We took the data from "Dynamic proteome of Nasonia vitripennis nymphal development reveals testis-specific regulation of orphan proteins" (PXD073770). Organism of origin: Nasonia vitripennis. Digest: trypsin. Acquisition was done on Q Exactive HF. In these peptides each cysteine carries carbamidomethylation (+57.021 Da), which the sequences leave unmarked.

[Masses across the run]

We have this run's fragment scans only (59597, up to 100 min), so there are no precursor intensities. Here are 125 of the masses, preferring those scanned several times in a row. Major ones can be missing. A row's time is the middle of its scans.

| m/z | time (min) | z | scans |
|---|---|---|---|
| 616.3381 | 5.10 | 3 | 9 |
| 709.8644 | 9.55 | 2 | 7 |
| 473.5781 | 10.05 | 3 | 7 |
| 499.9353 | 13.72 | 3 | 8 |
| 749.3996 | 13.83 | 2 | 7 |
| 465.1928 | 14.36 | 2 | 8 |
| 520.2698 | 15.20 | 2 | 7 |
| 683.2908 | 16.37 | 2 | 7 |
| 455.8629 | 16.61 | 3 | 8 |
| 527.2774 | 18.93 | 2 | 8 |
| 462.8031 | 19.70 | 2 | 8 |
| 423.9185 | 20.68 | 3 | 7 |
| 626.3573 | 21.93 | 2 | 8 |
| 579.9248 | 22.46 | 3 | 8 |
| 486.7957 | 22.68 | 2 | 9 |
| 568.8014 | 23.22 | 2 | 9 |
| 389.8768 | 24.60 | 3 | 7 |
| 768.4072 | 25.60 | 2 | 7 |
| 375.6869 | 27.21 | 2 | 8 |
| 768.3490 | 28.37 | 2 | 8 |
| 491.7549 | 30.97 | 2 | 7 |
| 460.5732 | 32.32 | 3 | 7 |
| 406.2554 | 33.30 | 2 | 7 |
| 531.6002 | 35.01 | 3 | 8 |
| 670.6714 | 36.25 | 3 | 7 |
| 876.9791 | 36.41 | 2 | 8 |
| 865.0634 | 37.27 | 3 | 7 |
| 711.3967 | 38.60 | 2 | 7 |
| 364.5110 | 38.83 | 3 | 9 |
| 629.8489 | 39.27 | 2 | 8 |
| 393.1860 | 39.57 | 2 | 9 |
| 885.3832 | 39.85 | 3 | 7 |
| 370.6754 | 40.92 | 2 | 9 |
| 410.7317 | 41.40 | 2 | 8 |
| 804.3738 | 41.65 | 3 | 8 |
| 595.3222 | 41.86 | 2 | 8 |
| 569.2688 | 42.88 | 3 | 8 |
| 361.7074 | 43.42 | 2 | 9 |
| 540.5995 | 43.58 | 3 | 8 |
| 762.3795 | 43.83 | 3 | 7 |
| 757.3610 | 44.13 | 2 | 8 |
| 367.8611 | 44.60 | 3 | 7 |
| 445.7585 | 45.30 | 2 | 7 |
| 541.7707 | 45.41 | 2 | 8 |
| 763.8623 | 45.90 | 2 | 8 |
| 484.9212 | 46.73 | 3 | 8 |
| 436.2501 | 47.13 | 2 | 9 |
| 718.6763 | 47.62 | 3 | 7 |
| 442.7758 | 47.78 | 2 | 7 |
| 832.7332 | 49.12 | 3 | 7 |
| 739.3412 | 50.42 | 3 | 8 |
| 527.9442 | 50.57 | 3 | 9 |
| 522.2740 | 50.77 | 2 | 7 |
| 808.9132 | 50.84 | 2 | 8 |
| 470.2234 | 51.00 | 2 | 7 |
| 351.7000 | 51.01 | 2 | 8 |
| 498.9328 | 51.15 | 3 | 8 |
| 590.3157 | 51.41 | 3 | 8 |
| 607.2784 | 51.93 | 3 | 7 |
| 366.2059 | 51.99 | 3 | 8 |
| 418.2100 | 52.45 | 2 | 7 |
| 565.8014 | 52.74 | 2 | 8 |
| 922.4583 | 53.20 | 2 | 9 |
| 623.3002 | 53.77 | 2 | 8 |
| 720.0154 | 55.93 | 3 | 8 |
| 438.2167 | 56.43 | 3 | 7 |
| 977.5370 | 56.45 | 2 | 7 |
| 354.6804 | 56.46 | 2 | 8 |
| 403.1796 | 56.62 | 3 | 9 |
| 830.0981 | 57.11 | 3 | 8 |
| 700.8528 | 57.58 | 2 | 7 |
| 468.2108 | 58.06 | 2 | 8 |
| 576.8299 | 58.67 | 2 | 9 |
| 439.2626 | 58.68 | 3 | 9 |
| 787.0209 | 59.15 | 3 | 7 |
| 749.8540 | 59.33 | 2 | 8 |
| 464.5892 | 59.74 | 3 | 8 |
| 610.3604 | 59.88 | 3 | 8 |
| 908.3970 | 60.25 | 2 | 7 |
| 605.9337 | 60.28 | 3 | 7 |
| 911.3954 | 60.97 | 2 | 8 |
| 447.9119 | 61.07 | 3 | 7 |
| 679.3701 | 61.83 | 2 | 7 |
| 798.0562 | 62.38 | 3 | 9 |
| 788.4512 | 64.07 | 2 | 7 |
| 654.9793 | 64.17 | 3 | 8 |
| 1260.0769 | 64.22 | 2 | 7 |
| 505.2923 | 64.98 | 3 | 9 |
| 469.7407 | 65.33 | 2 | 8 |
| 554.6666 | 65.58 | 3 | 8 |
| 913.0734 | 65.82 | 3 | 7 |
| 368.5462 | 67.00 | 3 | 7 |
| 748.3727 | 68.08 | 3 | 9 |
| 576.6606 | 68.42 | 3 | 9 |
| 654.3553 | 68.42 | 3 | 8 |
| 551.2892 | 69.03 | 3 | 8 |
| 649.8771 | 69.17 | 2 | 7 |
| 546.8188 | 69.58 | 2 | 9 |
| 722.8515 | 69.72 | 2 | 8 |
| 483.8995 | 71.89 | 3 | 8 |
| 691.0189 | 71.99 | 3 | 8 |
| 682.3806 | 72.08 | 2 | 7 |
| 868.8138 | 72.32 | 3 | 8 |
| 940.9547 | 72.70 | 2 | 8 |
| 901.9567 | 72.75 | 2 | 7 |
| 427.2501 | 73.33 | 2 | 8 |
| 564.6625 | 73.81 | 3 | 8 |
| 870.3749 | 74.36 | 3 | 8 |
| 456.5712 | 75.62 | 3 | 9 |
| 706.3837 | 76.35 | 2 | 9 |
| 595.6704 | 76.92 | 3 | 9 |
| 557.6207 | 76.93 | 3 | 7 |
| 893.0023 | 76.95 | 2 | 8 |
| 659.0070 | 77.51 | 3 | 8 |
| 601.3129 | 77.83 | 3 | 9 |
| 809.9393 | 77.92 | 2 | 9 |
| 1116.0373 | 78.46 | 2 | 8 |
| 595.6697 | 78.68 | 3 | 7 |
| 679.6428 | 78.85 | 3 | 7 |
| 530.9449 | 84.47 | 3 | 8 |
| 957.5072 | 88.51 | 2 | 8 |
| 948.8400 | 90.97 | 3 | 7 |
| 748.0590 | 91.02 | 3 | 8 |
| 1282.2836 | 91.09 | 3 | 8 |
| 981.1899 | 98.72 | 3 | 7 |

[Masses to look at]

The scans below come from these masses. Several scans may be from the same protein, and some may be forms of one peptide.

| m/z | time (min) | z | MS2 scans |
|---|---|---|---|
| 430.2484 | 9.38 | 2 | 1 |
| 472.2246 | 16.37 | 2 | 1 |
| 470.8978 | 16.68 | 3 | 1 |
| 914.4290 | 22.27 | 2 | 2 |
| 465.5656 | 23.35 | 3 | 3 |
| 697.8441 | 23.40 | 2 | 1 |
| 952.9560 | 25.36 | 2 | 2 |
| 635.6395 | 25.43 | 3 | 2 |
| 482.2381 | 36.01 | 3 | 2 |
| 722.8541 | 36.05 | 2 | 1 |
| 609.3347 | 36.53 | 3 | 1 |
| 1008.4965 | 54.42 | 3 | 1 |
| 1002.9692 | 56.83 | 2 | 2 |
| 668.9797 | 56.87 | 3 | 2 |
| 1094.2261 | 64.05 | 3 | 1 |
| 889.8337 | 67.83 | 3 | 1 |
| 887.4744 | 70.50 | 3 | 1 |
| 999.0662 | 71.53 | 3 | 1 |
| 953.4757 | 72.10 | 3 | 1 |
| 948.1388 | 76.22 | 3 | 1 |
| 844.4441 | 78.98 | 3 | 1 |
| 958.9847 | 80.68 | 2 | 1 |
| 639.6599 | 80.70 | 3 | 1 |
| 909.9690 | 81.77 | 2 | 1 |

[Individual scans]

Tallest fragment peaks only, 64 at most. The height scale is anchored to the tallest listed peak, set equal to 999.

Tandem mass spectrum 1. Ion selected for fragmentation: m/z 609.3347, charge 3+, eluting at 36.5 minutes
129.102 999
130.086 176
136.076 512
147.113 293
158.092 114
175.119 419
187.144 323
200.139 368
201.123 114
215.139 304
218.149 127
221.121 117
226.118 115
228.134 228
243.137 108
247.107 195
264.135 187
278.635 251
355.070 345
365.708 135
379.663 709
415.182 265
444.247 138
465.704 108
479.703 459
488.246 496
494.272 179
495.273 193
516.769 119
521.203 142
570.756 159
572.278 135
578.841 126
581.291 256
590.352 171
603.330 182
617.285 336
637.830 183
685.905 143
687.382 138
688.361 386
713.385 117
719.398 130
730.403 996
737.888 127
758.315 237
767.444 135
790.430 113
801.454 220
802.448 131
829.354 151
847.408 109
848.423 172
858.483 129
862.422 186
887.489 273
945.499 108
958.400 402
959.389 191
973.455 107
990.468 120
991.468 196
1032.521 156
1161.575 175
ID: QYYTLLNKAPAHLHR picked at isotope +1
Confidence in the match: fair
Next best: none
Source protein: Rasputin (A0A7M7QVV0), if the peptide is right
What each peak is:
175.119: y1
730.403: y6
365.708: y6²⁺
801.454: y7
578.841: y10²⁺
685.905: y12²⁺
767.444: y13²⁺
158.092: y1-NH3
713.385: y6-NH3
264.135: a2
603.330: prec-NH3³⁺
136.076: Imm-Y

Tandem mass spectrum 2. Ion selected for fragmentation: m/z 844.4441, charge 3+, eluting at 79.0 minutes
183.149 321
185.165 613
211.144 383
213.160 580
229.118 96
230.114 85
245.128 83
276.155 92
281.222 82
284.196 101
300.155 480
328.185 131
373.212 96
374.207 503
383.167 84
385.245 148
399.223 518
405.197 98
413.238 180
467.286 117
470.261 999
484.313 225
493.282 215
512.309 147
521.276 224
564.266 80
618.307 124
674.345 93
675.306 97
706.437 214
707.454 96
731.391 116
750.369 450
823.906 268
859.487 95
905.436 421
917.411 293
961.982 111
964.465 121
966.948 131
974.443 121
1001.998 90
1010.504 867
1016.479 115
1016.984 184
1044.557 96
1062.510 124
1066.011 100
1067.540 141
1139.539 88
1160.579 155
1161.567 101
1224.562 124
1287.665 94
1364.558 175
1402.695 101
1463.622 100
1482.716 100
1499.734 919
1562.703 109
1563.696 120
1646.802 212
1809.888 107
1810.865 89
ID: VLADLPIYFPDENGQKLNVEEK
Confidence in the match: good
Next best: none
Source protein: Rasputin (A0A7M7QVV0)
What each peak is:
276.155: y2
405.197: y3
618.307: y5
731.391: y6
859.487: y7
1044.557: y9
1287.665: y11
1499.734: y13
750.369: y13²⁺
1646.802: y14
823.906: y14²⁺
905.436: y15²⁺
961.982: y16²⁺
1010.504: y17²⁺
213.160: b2
284.196: b3
399.223: b4
512.309: b5
1482.716: y13-NH3
1001.998: y17-NH3²⁺
185.165: a2
484.313: a5
183.149: LP-CO internal
211.144: LP internal
229.118: DL internal
245.128: FP internal
300.155: LAD internal
374.207: PIY internal
413.238: LADL internal
521.276: PIYF internal

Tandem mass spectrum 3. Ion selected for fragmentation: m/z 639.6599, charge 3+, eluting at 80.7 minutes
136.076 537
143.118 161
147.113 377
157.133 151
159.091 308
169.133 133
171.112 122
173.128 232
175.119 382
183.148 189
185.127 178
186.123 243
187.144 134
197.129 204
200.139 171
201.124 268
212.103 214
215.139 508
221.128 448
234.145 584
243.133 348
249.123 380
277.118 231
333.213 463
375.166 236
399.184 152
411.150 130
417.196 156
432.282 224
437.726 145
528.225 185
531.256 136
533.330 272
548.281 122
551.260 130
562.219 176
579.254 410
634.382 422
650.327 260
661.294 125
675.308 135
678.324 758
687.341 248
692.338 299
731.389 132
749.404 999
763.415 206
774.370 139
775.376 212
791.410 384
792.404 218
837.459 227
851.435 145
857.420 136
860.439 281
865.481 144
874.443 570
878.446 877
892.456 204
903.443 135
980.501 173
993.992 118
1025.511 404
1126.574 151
ID: VPNYGFITFEDTTVVSK
Confidence in the match: firm
Next best: none
Source protein: Rasputin (A0A7M7QVV0)
What each peak is:
147.113: y1
234.145: y2
333.213: y3
432.282: y4
533.330: y5
634.382: y6
749.404: y7
878.446: y8
1025.511: y9
197.129: b2
531.256: b5
678.324: b6
791.410: b7
892.456: b8
731.389: y7-H2O
860.439: y8-H2O
661.294: b6-NH3
874.443: b8-H2O
169.133: a2
650.327: a6
763.415: a7
173.128: TV-CO internal
187.144: IT-CO internal
201.124: TV internal
212.103: PN internal
215.139: IT internal
221.128: TF-CO internal
249.123: TF internal
277.118: FE internal
375.166: PNY internal
417.196: DTTV internal
579.254: PNYGF internal
692.338: PNYGFI internal
136.076: Imm-Y

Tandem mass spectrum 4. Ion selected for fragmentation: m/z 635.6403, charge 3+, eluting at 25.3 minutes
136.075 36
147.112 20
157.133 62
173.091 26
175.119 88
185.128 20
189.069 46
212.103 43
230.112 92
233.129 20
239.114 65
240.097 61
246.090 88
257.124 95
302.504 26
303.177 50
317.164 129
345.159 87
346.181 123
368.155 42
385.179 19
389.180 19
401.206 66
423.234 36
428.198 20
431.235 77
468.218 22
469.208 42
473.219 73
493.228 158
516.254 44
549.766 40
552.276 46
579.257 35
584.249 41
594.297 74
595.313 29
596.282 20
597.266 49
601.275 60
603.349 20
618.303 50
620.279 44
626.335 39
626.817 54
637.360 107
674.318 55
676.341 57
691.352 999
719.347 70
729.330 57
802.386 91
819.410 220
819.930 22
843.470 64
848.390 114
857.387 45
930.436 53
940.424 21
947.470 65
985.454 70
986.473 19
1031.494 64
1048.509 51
ID: MGGVQQQQTQQPYQQR
Confidence in the match: firm
Next best: none
Source protein: Rasputin (A0A7M7QVV0)
What each peak is:
175.119: y1
303.177: y2
431.235: y3
594.297: y4
691.352: y5
346.181: y5²⁺
819.410: y6
947.470: y7
1048.509: y8
189.069: b2
246.090: b3
345.159: b4
473.219: b5
601.275: b6
729.330: b7
857.387: b8
674.318: y5-NH3
802.386: y6-NH3
930.436: y7-NH3
1031.494: y8-NH3
516.254: y8-NH3²⁺
584.249: b6-NH3
940.424: b9-H2O
317.164: a4
212.103: QT-H2O internal
230.112: QT internal
257.124: QQ internal
389.180: QPY internal
136.075: Imm-Y
Probable second peptide in the scan: TAIHEVMEQGR, charge 2, m/z 635.82; its peaks: b2 173.091, b4 423.234, b5 552.276, y5 620.279, y6 719.347, y7 848.390, y8 985.454

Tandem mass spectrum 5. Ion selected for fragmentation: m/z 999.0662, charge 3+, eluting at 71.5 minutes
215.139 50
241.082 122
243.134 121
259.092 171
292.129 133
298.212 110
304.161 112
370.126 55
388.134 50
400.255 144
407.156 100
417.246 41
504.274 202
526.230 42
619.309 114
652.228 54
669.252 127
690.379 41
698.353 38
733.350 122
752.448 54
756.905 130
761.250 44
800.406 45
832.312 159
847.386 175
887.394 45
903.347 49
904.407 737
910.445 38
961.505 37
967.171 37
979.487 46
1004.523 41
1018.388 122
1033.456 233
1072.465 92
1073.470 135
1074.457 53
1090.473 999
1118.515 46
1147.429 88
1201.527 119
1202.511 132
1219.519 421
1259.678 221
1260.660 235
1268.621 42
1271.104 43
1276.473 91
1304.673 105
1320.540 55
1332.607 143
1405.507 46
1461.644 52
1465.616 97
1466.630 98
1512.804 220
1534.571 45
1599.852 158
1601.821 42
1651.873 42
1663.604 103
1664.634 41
ID: YQDFDYADEEEEELEGEGNNDSIER
Confidence in the match: firm
Next best: none
Source protein: Rasputin (A0A7M7QVV0)
What each peak is:
304.161: y2
417.246: y3
504.274: y4
619.309: y5
733.350: y6
847.386: y7
904.407: y8
1033.456: y9
1090.473: y10
1219.519: y11
1332.607: y12
1461.644: y13
292.129: b2
407.156: b3
669.252: b5
832.312: b6
903.347: b7
1018.388: b8
1147.429: b9
1276.473: b10
1405.507: b11
1534.571: b12
1663.604: b13
887.394: y8-NH3
1072.465: y10-H2O
1073.470: y10-NH3
1201.527: y11-H2O
1202.511: y11-NH3
652.228: b5-NH3
215.139: EL-CO internal
241.082: EE-H2O internal
243.134: EL internal
259.092: EE internal
370.126: EEE-H2O internal
388.134: EEE internal

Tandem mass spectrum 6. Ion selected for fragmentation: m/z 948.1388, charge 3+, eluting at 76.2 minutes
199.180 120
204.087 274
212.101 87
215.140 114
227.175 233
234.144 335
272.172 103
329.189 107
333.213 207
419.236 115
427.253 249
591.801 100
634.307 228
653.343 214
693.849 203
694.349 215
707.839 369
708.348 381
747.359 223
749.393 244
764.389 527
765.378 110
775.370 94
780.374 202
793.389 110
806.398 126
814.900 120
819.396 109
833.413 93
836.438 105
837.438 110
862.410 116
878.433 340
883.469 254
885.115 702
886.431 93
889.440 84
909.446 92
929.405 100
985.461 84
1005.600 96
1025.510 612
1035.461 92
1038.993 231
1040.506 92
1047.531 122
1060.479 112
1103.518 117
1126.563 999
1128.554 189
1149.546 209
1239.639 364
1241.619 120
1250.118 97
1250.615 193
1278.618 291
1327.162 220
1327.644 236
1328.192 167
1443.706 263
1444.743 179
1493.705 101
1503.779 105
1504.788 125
ID: GMPGPNNTRVPNYGFITFEDTTVVSK picked at isotope +1
Confidence in the match: good
Next best: none
Source protein: Rasputin (A0A7M7QVV0)
What each peak is:
234.144: y2
333.213: y3
749.393: y7
878.433: y8
1025.510: y9
1126.563: y10
1239.639: y11
693.849: y12²⁺
1443.706: y13
909.446: y16²⁺
1250.118: y22²⁺
1278.618: y23²⁺
1327.162: y24²⁺
1241.619: y22-NH3²⁺
1103.518: b11-H2O
694.349: y12²⁺ 13C
1250.615: y22²⁺ 13C

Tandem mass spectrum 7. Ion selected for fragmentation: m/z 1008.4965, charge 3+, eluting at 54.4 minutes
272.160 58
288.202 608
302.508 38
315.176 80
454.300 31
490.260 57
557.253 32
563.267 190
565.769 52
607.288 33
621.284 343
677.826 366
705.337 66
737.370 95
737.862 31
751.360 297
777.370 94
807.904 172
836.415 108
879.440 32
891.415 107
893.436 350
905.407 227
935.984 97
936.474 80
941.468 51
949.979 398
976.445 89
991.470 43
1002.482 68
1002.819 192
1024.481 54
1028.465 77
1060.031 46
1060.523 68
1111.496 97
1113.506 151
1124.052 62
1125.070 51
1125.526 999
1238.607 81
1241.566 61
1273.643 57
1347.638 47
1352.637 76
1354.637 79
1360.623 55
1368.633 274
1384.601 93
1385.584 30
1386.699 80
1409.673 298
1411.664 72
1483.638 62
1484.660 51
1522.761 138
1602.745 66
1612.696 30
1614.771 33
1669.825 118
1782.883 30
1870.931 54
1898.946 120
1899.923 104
ID: TGRPGGYTDAHQLFLGNLPHNASESDLR
Confidence in the match: firm
Next best: none
Source protein: Rasputin (A0A7M7QVV0)
What each peak is:
288.202: y2
490.260: y4
777.370: y7
891.415: y8
1028.465: y9
1125.526: y10
563.267: y10²⁺
1238.607: y11
1352.637: y12
1409.673: y13
705.337: y13²⁺
1522.761: y14
1669.825: y15
1782.883: y16
1060.031: y19²⁺
315.176: b3
905.407: b9
976.445: b10
1113.506: b11
557.253: b11²⁺
1241.566: b12
621.284: b12²⁺
1354.637: b13
677.826: b13²⁺
751.360: b14²⁺
807.904: b15²⁺
836.415: b16²⁺
893.436: b17²⁺
1898.946: b18
949.979: b18²⁺
1124.052: b21²⁺
1368.633: b26²⁺
941.468: b18-NH3²⁺
1002.482: prec-H2O³⁺
1002.819: prec-NH3³⁺

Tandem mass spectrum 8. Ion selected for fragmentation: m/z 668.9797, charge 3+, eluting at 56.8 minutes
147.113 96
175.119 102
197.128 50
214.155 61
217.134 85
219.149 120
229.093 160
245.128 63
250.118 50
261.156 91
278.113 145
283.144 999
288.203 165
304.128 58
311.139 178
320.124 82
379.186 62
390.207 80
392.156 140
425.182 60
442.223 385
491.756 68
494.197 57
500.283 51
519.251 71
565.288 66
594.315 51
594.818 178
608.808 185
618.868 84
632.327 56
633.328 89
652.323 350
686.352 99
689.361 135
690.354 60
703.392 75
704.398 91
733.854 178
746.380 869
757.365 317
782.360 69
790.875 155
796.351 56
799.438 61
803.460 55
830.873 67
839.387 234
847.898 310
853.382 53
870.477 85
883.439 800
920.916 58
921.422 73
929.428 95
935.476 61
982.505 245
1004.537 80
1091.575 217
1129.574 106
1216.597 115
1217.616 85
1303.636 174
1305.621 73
ID: FYNNYSSFVHGGLETNR
Confidence in the match: firm
Next best: none
Source protein: Rasputin (A0A7M7QVV0)
What each peak is:
175.119: y1
390.207: y3
519.251: y4
689.361: y6
746.380: y7
883.439: y8
442.223: y8²⁺
982.505: y9
491.756: y9²⁺
1129.574: y10
565.288: y10²⁺
1216.597: y11
608.808: y11²⁺
1303.636: y12
652.323: y12²⁺
733.854: y13²⁺
790.875: y14²⁺
847.898: y15²⁺
929.428: y16²⁺
311.139: b2
425.182: b3
782.360: y14-NH3²⁺
839.387: y15-NH3²⁺
920.916: y16-NH3²⁺
283.144: a2
229.093: NN internal
250.118: YN-CO internal
278.113: YN internal
392.156: YNN internal
921.422: y16-NH3²⁺ 13C

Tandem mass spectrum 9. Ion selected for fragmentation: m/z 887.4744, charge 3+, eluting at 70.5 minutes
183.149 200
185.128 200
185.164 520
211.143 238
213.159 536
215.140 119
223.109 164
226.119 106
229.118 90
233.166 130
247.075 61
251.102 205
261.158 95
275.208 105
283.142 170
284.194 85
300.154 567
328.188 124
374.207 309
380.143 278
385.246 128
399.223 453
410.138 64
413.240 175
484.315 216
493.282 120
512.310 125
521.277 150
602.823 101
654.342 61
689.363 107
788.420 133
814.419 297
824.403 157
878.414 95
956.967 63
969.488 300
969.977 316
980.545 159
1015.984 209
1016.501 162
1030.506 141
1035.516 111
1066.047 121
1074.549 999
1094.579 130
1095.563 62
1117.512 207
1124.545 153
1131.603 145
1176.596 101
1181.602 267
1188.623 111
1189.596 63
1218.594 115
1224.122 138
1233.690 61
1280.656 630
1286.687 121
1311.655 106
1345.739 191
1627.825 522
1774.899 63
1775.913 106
ID: VLADLPIYFPDENGQKLNVEEKK picked at isotope +1
Confidence in the match: good
Next best: none
Source protein: Rasputin (A0A7M7QVV0)
What each peak is:
275.208: y2
1286.687: y11
1627.825: y14
814.419: y14²⁺
1774.899: y15
969.488: y16²⁺
1074.549: y18²⁺
1188.623: y20²⁺
1224.122: y21²⁺
1280.656: y22²⁺
213.159: b2
284.194: b3
399.223: b4
512.310: b5
1066.047: y18-NH3²⁺
185.164: a2
484.315: a5
183.149: LP-CO internal
185.128: LA internal
211.143: LP internal
229.118: DL internal
300.154: LAD internal
374.207: PIY internal
413.240: LADL internal
521.277: PIYF internal
1775.913: y15 13C

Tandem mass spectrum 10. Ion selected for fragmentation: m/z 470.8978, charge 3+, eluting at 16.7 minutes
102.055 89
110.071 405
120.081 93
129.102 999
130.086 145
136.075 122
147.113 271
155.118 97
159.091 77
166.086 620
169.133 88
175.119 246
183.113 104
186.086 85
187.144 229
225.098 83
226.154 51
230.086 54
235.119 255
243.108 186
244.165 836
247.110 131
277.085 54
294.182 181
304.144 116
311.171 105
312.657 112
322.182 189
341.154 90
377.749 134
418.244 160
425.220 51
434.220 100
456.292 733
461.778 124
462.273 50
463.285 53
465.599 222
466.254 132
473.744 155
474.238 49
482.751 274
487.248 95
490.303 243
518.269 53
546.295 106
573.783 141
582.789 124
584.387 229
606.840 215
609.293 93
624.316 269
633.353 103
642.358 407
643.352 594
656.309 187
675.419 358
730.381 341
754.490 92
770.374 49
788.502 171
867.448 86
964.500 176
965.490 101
ID: VM(ox)EAPHSPQSVGR
Confidence in the match: firm
Next best: none
Source protein: Rasputin (A0A7M7QVV0)
What each peak is:
175.119: y1
418.244: y4
546.295: y5
643.352: y6
322.182: y6²⁺
730.381: y7
867.448: y8
434.220: y8²⁺
964.500: y9
482.751: y9²⁺
518.269: y10²⁺
582.789: y11²⁺
656.309: y12²⁺
247.110: b2
341.154: b6²⁺
425.220: y8-H2O²⁺
473.744: y9-H2O²⁺
474.238: y9-NH3²⁺
573.783: y11-H2O²⁺
183.113: b2-CH4SO
102.055: Imm-E
110.071: Imm-H
Probable second peptide in the scan: KAGTEHLGKPVFK, charge 3, m/z 471.27; its peaks: y1 147.113, y2 294.182, b5 487.248, y4 490.303, y6 675.419, y7 788.502

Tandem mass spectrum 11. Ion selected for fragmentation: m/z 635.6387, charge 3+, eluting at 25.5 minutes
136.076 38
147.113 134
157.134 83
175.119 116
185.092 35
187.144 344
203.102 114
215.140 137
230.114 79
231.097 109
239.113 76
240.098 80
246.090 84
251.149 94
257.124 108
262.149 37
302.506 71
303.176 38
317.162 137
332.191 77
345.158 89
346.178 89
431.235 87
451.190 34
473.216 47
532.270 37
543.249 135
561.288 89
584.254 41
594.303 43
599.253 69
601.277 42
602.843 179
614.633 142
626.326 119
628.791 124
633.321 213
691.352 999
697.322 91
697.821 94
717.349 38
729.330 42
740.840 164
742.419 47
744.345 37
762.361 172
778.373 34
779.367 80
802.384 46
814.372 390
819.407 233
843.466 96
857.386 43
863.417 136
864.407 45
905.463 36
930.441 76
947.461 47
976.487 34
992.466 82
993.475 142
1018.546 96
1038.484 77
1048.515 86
Same precursor as scan 4 and at about the same time. Shared peaks include scan 4's y2, y3, y4, y5, y5²⁺, y6, y7 and y8.
ID: MGGVQQQQTQQPYQQR
Confidence in the match: firm
Next best: none
Source protein: Rasputin (A0A7M7QVV0)
What each peak is:
175.119: y1
303.176: y2
431.235: y3
594.303: y4
691.352: y5
346.178: y5²⁺
819.407: y6
947.461: y7
1048.515: y8
246.090: b3
345.158: b4
473.216: b5
601.277: b6
729.330: b7
857.386: b8
802.384: y6-NH3
930.441: y7-NH3
584.254: b6-NH3
317.162: a4
136.076: Imm-Y

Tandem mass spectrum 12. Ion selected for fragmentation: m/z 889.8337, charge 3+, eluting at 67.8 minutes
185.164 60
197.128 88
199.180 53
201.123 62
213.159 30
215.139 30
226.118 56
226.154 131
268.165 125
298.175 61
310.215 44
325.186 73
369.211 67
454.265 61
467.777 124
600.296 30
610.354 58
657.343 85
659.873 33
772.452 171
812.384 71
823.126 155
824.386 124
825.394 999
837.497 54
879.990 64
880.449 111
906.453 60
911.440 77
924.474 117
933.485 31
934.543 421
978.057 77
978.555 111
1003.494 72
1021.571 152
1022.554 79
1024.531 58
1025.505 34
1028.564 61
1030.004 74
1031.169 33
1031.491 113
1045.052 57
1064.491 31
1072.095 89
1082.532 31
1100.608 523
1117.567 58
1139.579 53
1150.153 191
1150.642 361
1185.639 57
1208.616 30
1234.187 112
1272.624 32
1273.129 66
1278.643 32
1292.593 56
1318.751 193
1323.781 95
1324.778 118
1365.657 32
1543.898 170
ID: SLPAVGSTSPQVPKPSISPPPIQNLR
Confidence in the match: good
Next best: none
Source protein: Rasputin (A0A7M7QVV0)
What each peak is:
837.497: y7
934.543: y8
467.777: y8²⁺
1021.571: y9
1318.751: y12
659.873: y12²⁺
1543.898: y14
772.452: y14²⁺
978.057: y18²⁺
1028.564: y19²⁺
1072.095: y20²⁺
1100.608: y21²⁺
1150.153: y22²⁺
1185.639: y23²⁺
1234.187: y24²⁺
823.126: y24³⁺
201.123: b2
298.175: b3
369.211: b4
268.165: PAV internal
325.186: PQV internal
610.354: PKPSIS internal
978.555: y18²⁺ 13C

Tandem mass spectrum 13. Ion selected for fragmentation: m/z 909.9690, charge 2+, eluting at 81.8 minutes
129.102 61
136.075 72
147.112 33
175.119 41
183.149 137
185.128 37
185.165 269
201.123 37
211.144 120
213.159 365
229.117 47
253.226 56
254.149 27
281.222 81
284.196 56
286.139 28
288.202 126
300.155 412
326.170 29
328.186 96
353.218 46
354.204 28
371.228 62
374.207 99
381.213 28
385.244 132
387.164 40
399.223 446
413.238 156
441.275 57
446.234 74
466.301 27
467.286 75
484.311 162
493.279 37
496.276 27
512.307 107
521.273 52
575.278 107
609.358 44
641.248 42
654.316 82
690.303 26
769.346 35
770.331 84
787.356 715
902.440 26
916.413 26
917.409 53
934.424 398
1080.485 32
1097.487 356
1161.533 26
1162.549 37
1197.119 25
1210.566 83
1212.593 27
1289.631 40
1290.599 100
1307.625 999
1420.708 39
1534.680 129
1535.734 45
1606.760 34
Relative to scan 2, this peptide measures about 712.39 Da lighter. The peaks in common include that scan's b2, b3, b4 and b5. Shifted by that mass, divided by the ion's charge: that scan's y11 to 575.278 (y5 here), y13 to 787.356 (y7 here), y14 to 934.424 (y8 here), y17²⁺ to 654.316 (y11²⁺ here).
ID: VLADLPIYFPDENGQK
Confidence in the match: firm
Next best: none
Source protein: Rasputin (A0A7M7QVV0)
What each peak is:
147.112: y1
446.234: y4
575.278: y5
690.303: y6
787.356: y7
934.424: y8
1097.487: y9
1210.566: y10
1307.625: y11
654.316: y11²⁺
1420.708: y12
1535.734: y13
1606.760: y14
213.159: b2
284.196: b3
399.223: b4
512.307: b5
609.358: b6
129.102: y1-H2O
769.346: y7-H2O
770.331: y7-NH3
916.413: y8-H2O
1290.599: y11-NH3
381.213: b4-H2O
185.165: a2
371.228: a4
484.311: a5
183.149: LP-CO internal
185.128: LA internal
201.123: DL-CO internal
211.144: LP internal
229.117: DL internal
300.155: LAD internal
326.170: DLP internal
374.207: PIY internal
413.238: LADL internal
521.273: PIYF internal
641.248: PDENGQ internal
136.075: Imm-Y

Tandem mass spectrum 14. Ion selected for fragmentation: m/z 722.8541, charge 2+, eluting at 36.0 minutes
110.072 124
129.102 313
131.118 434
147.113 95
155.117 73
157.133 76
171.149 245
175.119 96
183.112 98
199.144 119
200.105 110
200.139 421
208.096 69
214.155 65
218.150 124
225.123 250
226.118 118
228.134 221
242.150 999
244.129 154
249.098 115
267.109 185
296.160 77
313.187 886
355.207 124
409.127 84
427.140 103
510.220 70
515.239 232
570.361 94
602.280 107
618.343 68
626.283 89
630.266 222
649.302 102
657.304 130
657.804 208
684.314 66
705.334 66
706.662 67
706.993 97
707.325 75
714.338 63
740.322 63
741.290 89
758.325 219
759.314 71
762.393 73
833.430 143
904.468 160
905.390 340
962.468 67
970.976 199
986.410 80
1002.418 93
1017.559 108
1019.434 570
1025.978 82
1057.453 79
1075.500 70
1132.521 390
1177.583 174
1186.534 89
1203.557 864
ID: IQALNFQDCHAK
Confidence in the match: firm
Next best: none
Source protein: Rasputin (A0A7M7QVV0)
What each peak is:
147.113: y1
218.150: y2
355.207: y3
515.239: y4
630.266: y5
758.325: y6
905.390: y7
1019.434: y8
510.220: y8²⁺
1132.521: y9
1203.557: y10
602.280: y10²⁺
242.150: b2
313.187: b3
129.102: y1-H2O
200.139: y2-H2O
741.290: y6-NH3
1002.418: y8-NH3
1186.534: y10-NH3
657.304: y11-H2O²⁺
657.804: y11-NH3²⁺
225.123: b2-NH3
296.160: b3-NH3
214.155: a2
714.338: prec-NH3²⁺
200.105: QA internal
228.134: LN internal
110.072: Imm-H

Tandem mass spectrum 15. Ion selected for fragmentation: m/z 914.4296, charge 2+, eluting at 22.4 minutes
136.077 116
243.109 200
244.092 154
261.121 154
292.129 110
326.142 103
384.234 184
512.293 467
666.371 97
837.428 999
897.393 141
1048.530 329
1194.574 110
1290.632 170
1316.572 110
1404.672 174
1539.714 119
ID: GGLRQPGGNPNNQNYQN
Confidence in the match: firm
Next best: none
Source protein: Rasputin (A0A7M7QVV0)
What each peak is:
261.121: y2
1316.572: y12
384.234: b4
512.293: b5
666.371: b7
837.428: b9
1048.530: b11
1290.632: b13
1404.672: b14
243.109: y2-H2O
244.092: y2-NH3
292.129: YQ internal
136.077: Imm-Y

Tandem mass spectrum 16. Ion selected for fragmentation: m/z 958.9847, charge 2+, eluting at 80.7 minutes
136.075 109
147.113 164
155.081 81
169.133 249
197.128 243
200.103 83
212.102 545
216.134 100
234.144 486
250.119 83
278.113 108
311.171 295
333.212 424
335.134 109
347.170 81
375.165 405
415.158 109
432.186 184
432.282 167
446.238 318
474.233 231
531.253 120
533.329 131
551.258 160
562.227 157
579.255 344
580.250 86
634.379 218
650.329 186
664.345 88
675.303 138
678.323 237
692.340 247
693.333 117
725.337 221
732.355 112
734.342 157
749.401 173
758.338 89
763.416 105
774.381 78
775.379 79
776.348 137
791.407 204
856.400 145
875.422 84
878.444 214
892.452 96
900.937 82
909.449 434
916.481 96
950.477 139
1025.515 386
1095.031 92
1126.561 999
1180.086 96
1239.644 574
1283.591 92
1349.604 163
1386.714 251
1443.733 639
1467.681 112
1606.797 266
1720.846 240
The same neutral mass as scan 3, at another charge and at about the same time. Recurring here: scan 3's y2, y3, y4, y5, y6, y7, y8 and y9.
ID: VPNYGFITFEDTTVVSK
Confidence in the match: firm
Next best: none
Source protein: Rasputin (A0A7M7QVV0)
What each peak is:
147.113: y1
234.144: y2
333.212: y3
432.282: y4
533.329: y5
634.379: y6
749.401: y7
878.444: y8
1025.515: y9
1126.561: y10
1239.644: y11
1386.714: y12
1443.733: y13
1606.797: y14
1720.846: y15
909.449: y16²⁺
197.128: b2
311.171: b3
474.233: b4
531.253: b5
678.323: b6
791.407: b7
892.452: b8
1283.591: b11
216.134: y2-H2O
900.937: y16-NH3²⁺
774.381: b7-NH3
875.422: b8-NH3
1467.681: b13-H2O
169.133: a2
446.238: a4
650.329: a6
763.416: a7
950.477: prec-NH3²⁺
212.102: PN internal
250.119: NY-CO internal
278.113: NY internal
335.134: NYG internal
375.165: PNY internal
432.186: PNYG internal
579.255: PNYGF internal
692.340: PNYGFI internal
136.075: Imm-Y
Probable second peptide in the scan: GAAEGQGLGNAFLSHISACDAIFHLCR, charge 3, m/z 958.13; its peaks: b3 200.103, y5 732.355, y7 916.481, y11 1349.604

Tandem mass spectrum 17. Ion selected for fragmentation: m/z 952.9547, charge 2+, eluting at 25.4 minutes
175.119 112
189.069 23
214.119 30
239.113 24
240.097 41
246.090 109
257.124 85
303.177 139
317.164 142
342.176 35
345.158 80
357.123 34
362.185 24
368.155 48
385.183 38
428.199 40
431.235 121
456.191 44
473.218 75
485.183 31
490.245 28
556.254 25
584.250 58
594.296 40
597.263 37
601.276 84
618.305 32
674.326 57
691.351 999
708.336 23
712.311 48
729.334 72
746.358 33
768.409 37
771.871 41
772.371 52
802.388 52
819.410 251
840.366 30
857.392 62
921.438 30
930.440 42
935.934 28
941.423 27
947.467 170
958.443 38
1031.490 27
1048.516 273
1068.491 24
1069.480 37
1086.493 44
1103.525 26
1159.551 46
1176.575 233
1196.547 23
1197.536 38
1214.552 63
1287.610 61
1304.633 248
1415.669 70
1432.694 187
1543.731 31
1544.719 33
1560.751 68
Same neutral mass as scan 11, at another charge and at about the same time. Recurring here: scan 11's y1, y2, y3, y4, y5, y6, y7 and y8.
ID: MGGVQQQQTQQPYQQR
Confidence in the match: firm
Next best: none
Source protein: Rasputin (A0A7M7QVV0)
What each peak is:
175.119: y1
303.177: y2
431.235: y3
594.296: y4
691.351: y5
819.410: y6
947.467: y7
1048.516: y8
1176.575: y9
1304.633: y10
1432.694: y11
1560.751: y12
189.069: b2
246.090: b3
345.158: b4
473.218: b5
601.276: b6
729.334: b7
857.392: b8
958.443: b9
1086.493: b10
1214.552: b11
674.326: y5-NH3
802.388: y6-NH3
930.440: y7-NH3
1031.490: y8-NH3
1159.551: y9-NH3
1287.610: y10-NH3
1415.669: y11-NH3
708.336: y11-NH3²⁺
1543.731: y12-NH3
771.871: y12-H2O²⁺
772.371: y12-NH3²⁺
456.191: b5-NH3
584.250: b6-NH3
712.311: b7-NH3
840.366: b8-NH3
1068.491: b10-H2O
1069.480: b10-NH3
1196.547: b11-H2O
1197.536: b11-NH3
317.164: a4
214.119: GGV internal
257.124: QQ internal
342.176: GGVQ internal
385.183: QQQ internal

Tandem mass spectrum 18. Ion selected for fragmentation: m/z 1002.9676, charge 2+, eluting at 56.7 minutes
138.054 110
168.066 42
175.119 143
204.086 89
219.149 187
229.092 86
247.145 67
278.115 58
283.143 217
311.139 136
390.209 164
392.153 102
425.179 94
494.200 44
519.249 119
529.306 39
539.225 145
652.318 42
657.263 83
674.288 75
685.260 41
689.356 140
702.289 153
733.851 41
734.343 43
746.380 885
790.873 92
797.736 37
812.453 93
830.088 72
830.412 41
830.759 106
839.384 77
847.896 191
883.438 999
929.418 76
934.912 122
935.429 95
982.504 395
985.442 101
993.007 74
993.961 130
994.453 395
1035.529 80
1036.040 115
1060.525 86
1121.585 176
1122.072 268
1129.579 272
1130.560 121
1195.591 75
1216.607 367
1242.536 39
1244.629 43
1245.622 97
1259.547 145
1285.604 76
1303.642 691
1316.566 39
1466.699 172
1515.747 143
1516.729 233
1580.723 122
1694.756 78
Same neutral mass as scan 8, in a different charge state and at about the same time. The peaks in common include that scan's y10, y11, y12, y12²⁺, y13²⁺, y14²⁺, y15²⁺ and y16²⁺.
ID: FYNNYSSFVHGGLETNR
Confidence in the match: firm
Next best: none
Source protein: Rasputin (A0A7M7QVV0)
What each peak is:
175.119: y1
390.209: y3
519.249: y4
689.356: y6
746.380: y7
883.438: y8
982.504: y9
1129.579: y10
1216.607: y11
1303.642: y12
652.318: y12²⁺
1466.699: y13
733.851: y13²⁺
1580.723: y14
790.873: y14²⁺
847.896: y15²⁺
929.418: y16²⁺
311.139: b2
425.179: b3
539.225: b4
702.289: b5
1259.547: b10
1316.566: b11
839.384: y15-NH3²⁺
685.260: b5-NH3
1242.536: b10-NH3
283.143: a2
674.288: a5
993.961: prec-H2O²⁺
994.453: prec-NH3²⁺
219.149: FV-CO internal
229.092: NN internal
247.145: FV internal
278.115: YN internal
392.153: YNN internal

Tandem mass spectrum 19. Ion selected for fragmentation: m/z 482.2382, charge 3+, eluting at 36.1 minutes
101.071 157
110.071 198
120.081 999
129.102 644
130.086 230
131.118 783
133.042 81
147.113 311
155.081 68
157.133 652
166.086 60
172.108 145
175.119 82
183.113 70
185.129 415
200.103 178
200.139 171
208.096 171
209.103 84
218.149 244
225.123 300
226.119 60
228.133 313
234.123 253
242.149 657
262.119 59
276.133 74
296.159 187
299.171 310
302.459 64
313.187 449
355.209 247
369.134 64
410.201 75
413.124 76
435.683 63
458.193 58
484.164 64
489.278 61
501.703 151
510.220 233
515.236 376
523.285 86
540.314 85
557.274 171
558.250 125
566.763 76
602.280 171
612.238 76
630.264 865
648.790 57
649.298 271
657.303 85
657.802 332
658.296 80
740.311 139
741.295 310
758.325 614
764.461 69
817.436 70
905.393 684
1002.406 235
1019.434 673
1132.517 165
The same neutral mass as scan 14, in a different charge state and at about the same time. Recurring here: that scan's y4, y5, y6, y7, y8, y8²⁺, y9 and y10²⁺.
ID: IQALNFQDCHAK
Confidence in the match: firm
Next best: none
Source protein: Rasputin (A0A7M7QVV0)
What each peak is:
147.113: y1
218.149: y2
355.209: y3
515.236: y4
630.264: y5
758.325: y6
905.393: y7
1019.434: y8
510.220: y8²⁺
1132.517: y9
566.763: y9²⁺
602.280: y10²⁺
242.149: b2
313.187: b3
540.314: b5
129.102: y1-H2O
130.086: y1-NH3
200.139: y2-H2O
740.311: y6-H2O
741.295: y6-NH3
1002.406: y8-NH3
501.703: y8-NH3²⁺
558.250: y9-NH3²⁺
657.303: y11-H2O²⁺
657.802: y11-NH3²⁺
225.123: b2-NH3
296.159: b3-NH3
523.285: b5-NH3
157.133: AL-CO internal
172.108: QA-CO internal
185.129: AL internal
200.103: QA internal
209.103: HA internal
228.133: LN internal
234.123: NF-CO internal
262.119: NF internal
276.133: FQ internal
299.171: ALN internal
369.134: CHA internal
413.124: DCH internal
484.164: DCHA internal
101.071: Imm-Q
110.071: Imm-H
120.081: Imm-F
133.042: Imm-C(cam)

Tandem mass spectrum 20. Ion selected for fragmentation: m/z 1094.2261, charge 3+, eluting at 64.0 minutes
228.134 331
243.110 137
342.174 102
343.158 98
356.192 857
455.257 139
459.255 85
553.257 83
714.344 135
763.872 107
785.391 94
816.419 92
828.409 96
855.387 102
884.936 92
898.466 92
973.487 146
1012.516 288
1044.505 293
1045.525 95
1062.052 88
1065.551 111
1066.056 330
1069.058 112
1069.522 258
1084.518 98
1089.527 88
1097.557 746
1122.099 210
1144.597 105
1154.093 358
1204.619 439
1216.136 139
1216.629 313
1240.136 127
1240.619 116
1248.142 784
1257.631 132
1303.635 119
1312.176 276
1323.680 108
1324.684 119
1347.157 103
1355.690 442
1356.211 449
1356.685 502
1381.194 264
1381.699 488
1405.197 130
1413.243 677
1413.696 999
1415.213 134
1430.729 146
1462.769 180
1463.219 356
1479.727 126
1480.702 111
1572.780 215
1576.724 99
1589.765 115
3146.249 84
ID: INQVDSQSTLGNGVVIQVSGELSNAGHPM(ox)RR picked at isotope +1
Confidence in the match: good
Next best: none
Source protein: Rasputin (A0A7M7QVV0)
What each peak is:
714.344: y13²⁺
763.872: y14²⁺
1069.058: y20²⁺
1097.557: y21²⁺
1154.093: y22²⁺
1204.619: y23²⁺
1248.142: y24²⁺
1312.176: y25²⁺
1355.690: y26²⁺
228.134: b2
356.192: b3
455.257: b4
785.391: b7
1257.631: b12
1413.696: b14
1122.099: y22-CH4SO²⁺
1216.136: y24-CH4SO²⁺
1303.635: y25-NH3²⁺
1323.680: y26-CH4SO²⁺
1347.157: y26-NH3²⁺
553.257: b5-NH3
855.387: b8-NH3
1069.522: b10-NH3
243.110: NQ internal
342.174: NQV internal
1216.629: y24-CH4SO²⁺ 13C

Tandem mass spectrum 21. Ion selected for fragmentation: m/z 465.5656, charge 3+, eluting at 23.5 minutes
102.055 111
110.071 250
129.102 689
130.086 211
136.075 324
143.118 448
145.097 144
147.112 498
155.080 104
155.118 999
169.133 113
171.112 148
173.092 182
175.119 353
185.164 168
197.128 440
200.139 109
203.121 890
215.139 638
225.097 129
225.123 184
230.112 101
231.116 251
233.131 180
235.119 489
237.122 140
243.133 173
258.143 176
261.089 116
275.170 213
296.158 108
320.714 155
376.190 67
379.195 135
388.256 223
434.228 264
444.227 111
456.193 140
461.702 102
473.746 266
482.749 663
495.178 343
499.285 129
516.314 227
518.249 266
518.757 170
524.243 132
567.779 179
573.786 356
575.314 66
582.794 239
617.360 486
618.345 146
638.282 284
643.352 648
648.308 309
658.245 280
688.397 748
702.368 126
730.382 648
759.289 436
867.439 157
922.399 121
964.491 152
Against scan 10, this peptide measures about 16.00 Da lighter. The peaks in common include that scan's y1, y6, y7, y8, y8²⁺, y9, y9²⁺ and y11²⁺. Moved by the same mass, divided by the ion's charge: scan 10's b2 to 231.116, y12²⁺ to 648.308.
ID: VMEAPHSPQSVGR
Confidence in the match: firm
Next best: none
Source protein: Rasputin (A0A7M7QVV0)
What each peak is:
175.119: y1
643.352: y6
730.382: y7
867.439: y8
434.228: y8²⁺
964.491: y9
482.749: y9²⁺
582.794: y11²⁺
648.308: y12²⁺
231.116: b2
473.746: y9-H2O²⁺
573.786: y11-H2O²⁺
203.121: a2
102.055: Imm-E
110.071: Imm-H

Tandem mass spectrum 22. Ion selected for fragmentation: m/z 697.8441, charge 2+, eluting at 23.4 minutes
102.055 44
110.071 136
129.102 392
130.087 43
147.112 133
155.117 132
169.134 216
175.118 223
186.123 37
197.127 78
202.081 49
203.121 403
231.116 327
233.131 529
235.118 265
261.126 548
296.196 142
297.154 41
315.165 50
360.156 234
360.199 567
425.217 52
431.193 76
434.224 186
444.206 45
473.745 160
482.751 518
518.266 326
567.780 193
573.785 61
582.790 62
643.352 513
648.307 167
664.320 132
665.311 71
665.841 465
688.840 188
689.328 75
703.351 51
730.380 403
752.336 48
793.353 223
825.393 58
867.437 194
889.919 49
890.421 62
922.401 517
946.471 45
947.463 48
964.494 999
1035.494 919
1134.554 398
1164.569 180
The same neutral mass as scan 21, at another charge and at about the same time. Recurring here: scan 21's y6, y7, y8, y8²⁺, y9, y9²⁺, y11²⁺ and y12²⁺.
ID: VMEAPHSPQSVGR
Confidence in the match: firm
Next best: none
Source protein: Rasputin (A0A7M7QVV0)
What each peak is:
175.118: y1
643.352: y6
730.380: y7
867.437: y8
434.224: y8²⁺
964.494: y9
482.751: y9²⁺
518.266: y10²⁺
1164.569: y11
582.790: y11²⁺
648.307: y12²⁺
231.116: b2
360.156: b3
431.193: b4
665.311: b6
752.336: b7
425.217: y8-H2O²⁺
946.471: y9-H2O
947.463: y9-NH3
473.745: y9-H2O²⁺
573.785: y11-H2O²⁺
203.121: a2
688.840: prec-H2O²⁺
689.328: prec-NH3²⁺
235.118: PH internal
297.154: QSV-H2O internal
315.165: QSV internal
102.055: Imm-E
110.071: Imm-H

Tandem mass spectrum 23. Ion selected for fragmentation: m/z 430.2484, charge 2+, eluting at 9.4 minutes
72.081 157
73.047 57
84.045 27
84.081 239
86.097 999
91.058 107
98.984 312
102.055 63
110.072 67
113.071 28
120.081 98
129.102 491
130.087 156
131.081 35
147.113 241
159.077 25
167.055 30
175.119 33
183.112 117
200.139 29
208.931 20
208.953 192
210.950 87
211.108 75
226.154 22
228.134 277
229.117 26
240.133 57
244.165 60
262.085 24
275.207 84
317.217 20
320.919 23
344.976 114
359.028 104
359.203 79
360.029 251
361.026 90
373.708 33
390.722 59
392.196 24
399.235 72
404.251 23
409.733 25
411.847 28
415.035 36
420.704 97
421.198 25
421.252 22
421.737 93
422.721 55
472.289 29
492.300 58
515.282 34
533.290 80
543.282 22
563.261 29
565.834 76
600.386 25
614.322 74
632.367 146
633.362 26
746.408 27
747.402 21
ID: LNVEEKK
Confidence in the match: firm
Next best: none
Source protein: Rasputin (A0A7M7QVV0)
What each peak is:
147.113: y1
275.207: y2
404.251: y3
533.290: y4
632.367: y5
746.408: y6
373.708: y6²⁺
228.134: b2
129.102: y1-H2O
130.087: y1-NH3
515.282: y4-H2O
211.108: b2-NH3
200.139: a2
421.737: prec-NH3²⁺
72.081: Imm-V
84.045: Imm-E-H2O
84.081: Imm-K-NH3
86.097: Imm-L/I
102.055: Imm-E

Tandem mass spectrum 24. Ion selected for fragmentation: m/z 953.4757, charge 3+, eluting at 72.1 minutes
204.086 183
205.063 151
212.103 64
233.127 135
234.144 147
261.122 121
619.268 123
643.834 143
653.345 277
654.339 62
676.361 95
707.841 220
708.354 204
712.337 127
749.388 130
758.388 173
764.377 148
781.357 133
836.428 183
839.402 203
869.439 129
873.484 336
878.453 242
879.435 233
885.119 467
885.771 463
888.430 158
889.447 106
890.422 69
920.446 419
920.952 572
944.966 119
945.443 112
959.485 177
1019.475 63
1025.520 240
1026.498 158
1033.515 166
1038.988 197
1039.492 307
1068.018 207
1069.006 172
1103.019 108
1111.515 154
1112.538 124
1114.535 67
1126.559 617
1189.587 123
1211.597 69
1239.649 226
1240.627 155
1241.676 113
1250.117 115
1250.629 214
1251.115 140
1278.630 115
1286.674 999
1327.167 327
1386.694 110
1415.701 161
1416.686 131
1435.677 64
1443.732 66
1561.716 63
ID: GM(ox)PGPNNTRVPNYGFITFEDTTVVSK picked at isotope +1
Confidence in the match: good
Next best: none
Source protein: Rasputin (A0A7M7QVV0)
What each peak is:
234.144: y2
878.453: y8
1025.520: y9
1126.559: y10
1239.649: y11
1386.694: y12
1443.732: y13
1250.117: y22²⁺
1278.630: y23²⁺
1327.167: y24²⁺
205.063: b2
707.841: b13²⁺
1250.629: y22²⁺ 13C

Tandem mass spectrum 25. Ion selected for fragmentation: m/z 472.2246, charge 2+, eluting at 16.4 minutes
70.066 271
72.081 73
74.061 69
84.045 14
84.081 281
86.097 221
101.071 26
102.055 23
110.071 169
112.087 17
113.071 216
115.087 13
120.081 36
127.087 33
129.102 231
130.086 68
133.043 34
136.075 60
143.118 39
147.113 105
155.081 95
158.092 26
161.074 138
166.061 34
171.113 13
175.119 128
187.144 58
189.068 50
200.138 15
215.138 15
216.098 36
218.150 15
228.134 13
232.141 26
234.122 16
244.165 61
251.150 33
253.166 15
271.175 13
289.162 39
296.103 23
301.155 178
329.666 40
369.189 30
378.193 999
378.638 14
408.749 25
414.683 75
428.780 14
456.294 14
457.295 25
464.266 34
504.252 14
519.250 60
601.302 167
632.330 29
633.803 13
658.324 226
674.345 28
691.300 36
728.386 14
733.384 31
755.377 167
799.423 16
ID: GMPGPNNTR
Confidence in the match: firm
Next best: none
Source protein: Rasputin (A0A7M7QVV0)
What each peak is:
175.119: y1
504.252: y4
601.302: y5
301.155: y5²⁺
658.324: y6
329.666: y6²⁺
755.377: y7
378.193: y7²⁺
189.068: b2
158.092: y1-NH3
369.189: y7-H2O²⁺
161.074: a2
127.087: PG-CO internal
155.081: PG internal
216.098: NT internal
70.066: Imm-P
74.061: Imm-T
112.087: Imm-R-NH3

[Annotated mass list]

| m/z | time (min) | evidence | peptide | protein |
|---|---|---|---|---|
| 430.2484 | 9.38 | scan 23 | LNVEEKK | Rasputin (A0A7M7QVV0) |
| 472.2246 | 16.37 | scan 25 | GMPGPNNTR | Rasputin (A0A7M7QVV0) |
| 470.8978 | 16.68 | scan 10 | VM(ox)EAPHSPQSVGR | Rasputin (A0A7M7QVV0) |
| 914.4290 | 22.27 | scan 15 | GGLRQPGGNPNNQNYQN | Rasputin (A0A7M7QVV0) |
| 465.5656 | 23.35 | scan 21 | VMEAPHSPQSVGR | Rasputin (A0A7M7QVV0) |
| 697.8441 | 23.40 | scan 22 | VMEAPHSPQSVGR | Rasputin (A0A7M7QVV0) |
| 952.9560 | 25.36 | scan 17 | MGGVQQQQTQQPYQQR | Rasputin (A0A7M7QVV0) |
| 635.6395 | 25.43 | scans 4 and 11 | MGGVQQQQTQQPYQQR | Rasputin (A0A7M7QVV0) |
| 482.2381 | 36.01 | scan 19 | IQALNFQDCHAK | Rasputin (A0A7M7QVV0) |
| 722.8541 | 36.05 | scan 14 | IQALNFQDCHAK | Rasputin (A0A7M7QVV0) |
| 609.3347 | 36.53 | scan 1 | QYYTLLNKAPAHLHR picked at isotope +1 (uncertain) | Rasputin (A0A7M7QVV0), if the peptide is right |
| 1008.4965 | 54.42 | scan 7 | TGRPGGYTDAHQLFLGNLPHNASESDLR | Rasputin (A0A7M7QVV0) |
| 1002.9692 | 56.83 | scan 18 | FYNNYSSFVHGGLETNR | Rasputin (A0A7M7QVV0) |
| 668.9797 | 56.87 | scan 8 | FYNNYSSFVHGGLETNR | Rasputin (A0A7M7QVV0) |
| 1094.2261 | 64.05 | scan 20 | INQVDSQSTLGNGVVIQVSGELSNAGHPM(ox)RR picked at isotope +1 | Rasputin (A0A7M7QVV0) |
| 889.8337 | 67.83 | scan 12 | SLPAVGSTSPQVPKPSISPPPIQNLR | Rasputin (A0A7M7QVV0) |
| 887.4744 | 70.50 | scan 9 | VLADLPIYFPDENGQKLNVEEKK picked at isotope +1 | Rasputin (A0A7M7QVV0) |
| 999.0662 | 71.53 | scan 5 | YQDFDYADEEEEELEGEGNNDSIER | Rasputin (A0A7M7QVV0) |
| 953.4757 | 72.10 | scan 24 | GM(ox)PGPNNTRVPNYGFITFEDTTVVSK picked at isotope +1 | Rasputin (A0A7M7QVV0) |
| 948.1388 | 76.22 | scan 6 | GMPGPNNTRVPNYGFITFEDTTVVSK picked at isotope +1 | Rasputin (A0A7M7QVV0) |
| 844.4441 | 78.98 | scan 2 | VLADLPIYFPDENGQKLNVEEK | Rasputin (A0A7M7QVV0) |
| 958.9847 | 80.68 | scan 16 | VPNYGFITFEDTTVVSK | Rasputin (A0A7M7QVV0) |
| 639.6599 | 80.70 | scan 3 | VPNYGFITFEDTTVVSK | Rasputin (A0A7M7QVV0) |
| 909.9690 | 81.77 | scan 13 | VLADLPIYFPDENGQK | Rasputin (A0A7M7QVV0) |

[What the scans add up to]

- Scans 2, 3, 4, 5, 6, 7, 8, 9, 10, 11, 12, 13, 14, 15, 16, 17, 18, 19, 20, 21, 22, 23, 24 and 25: 16 peptides of Rasputin (A0A7M7QVV0). These scans cover residues 2-14, 34-50, 65-107, 131-155, 352-377, 408-423, 445-472, 496-544 and 610-626 of its 628 residues. Scan 1 may belong here too.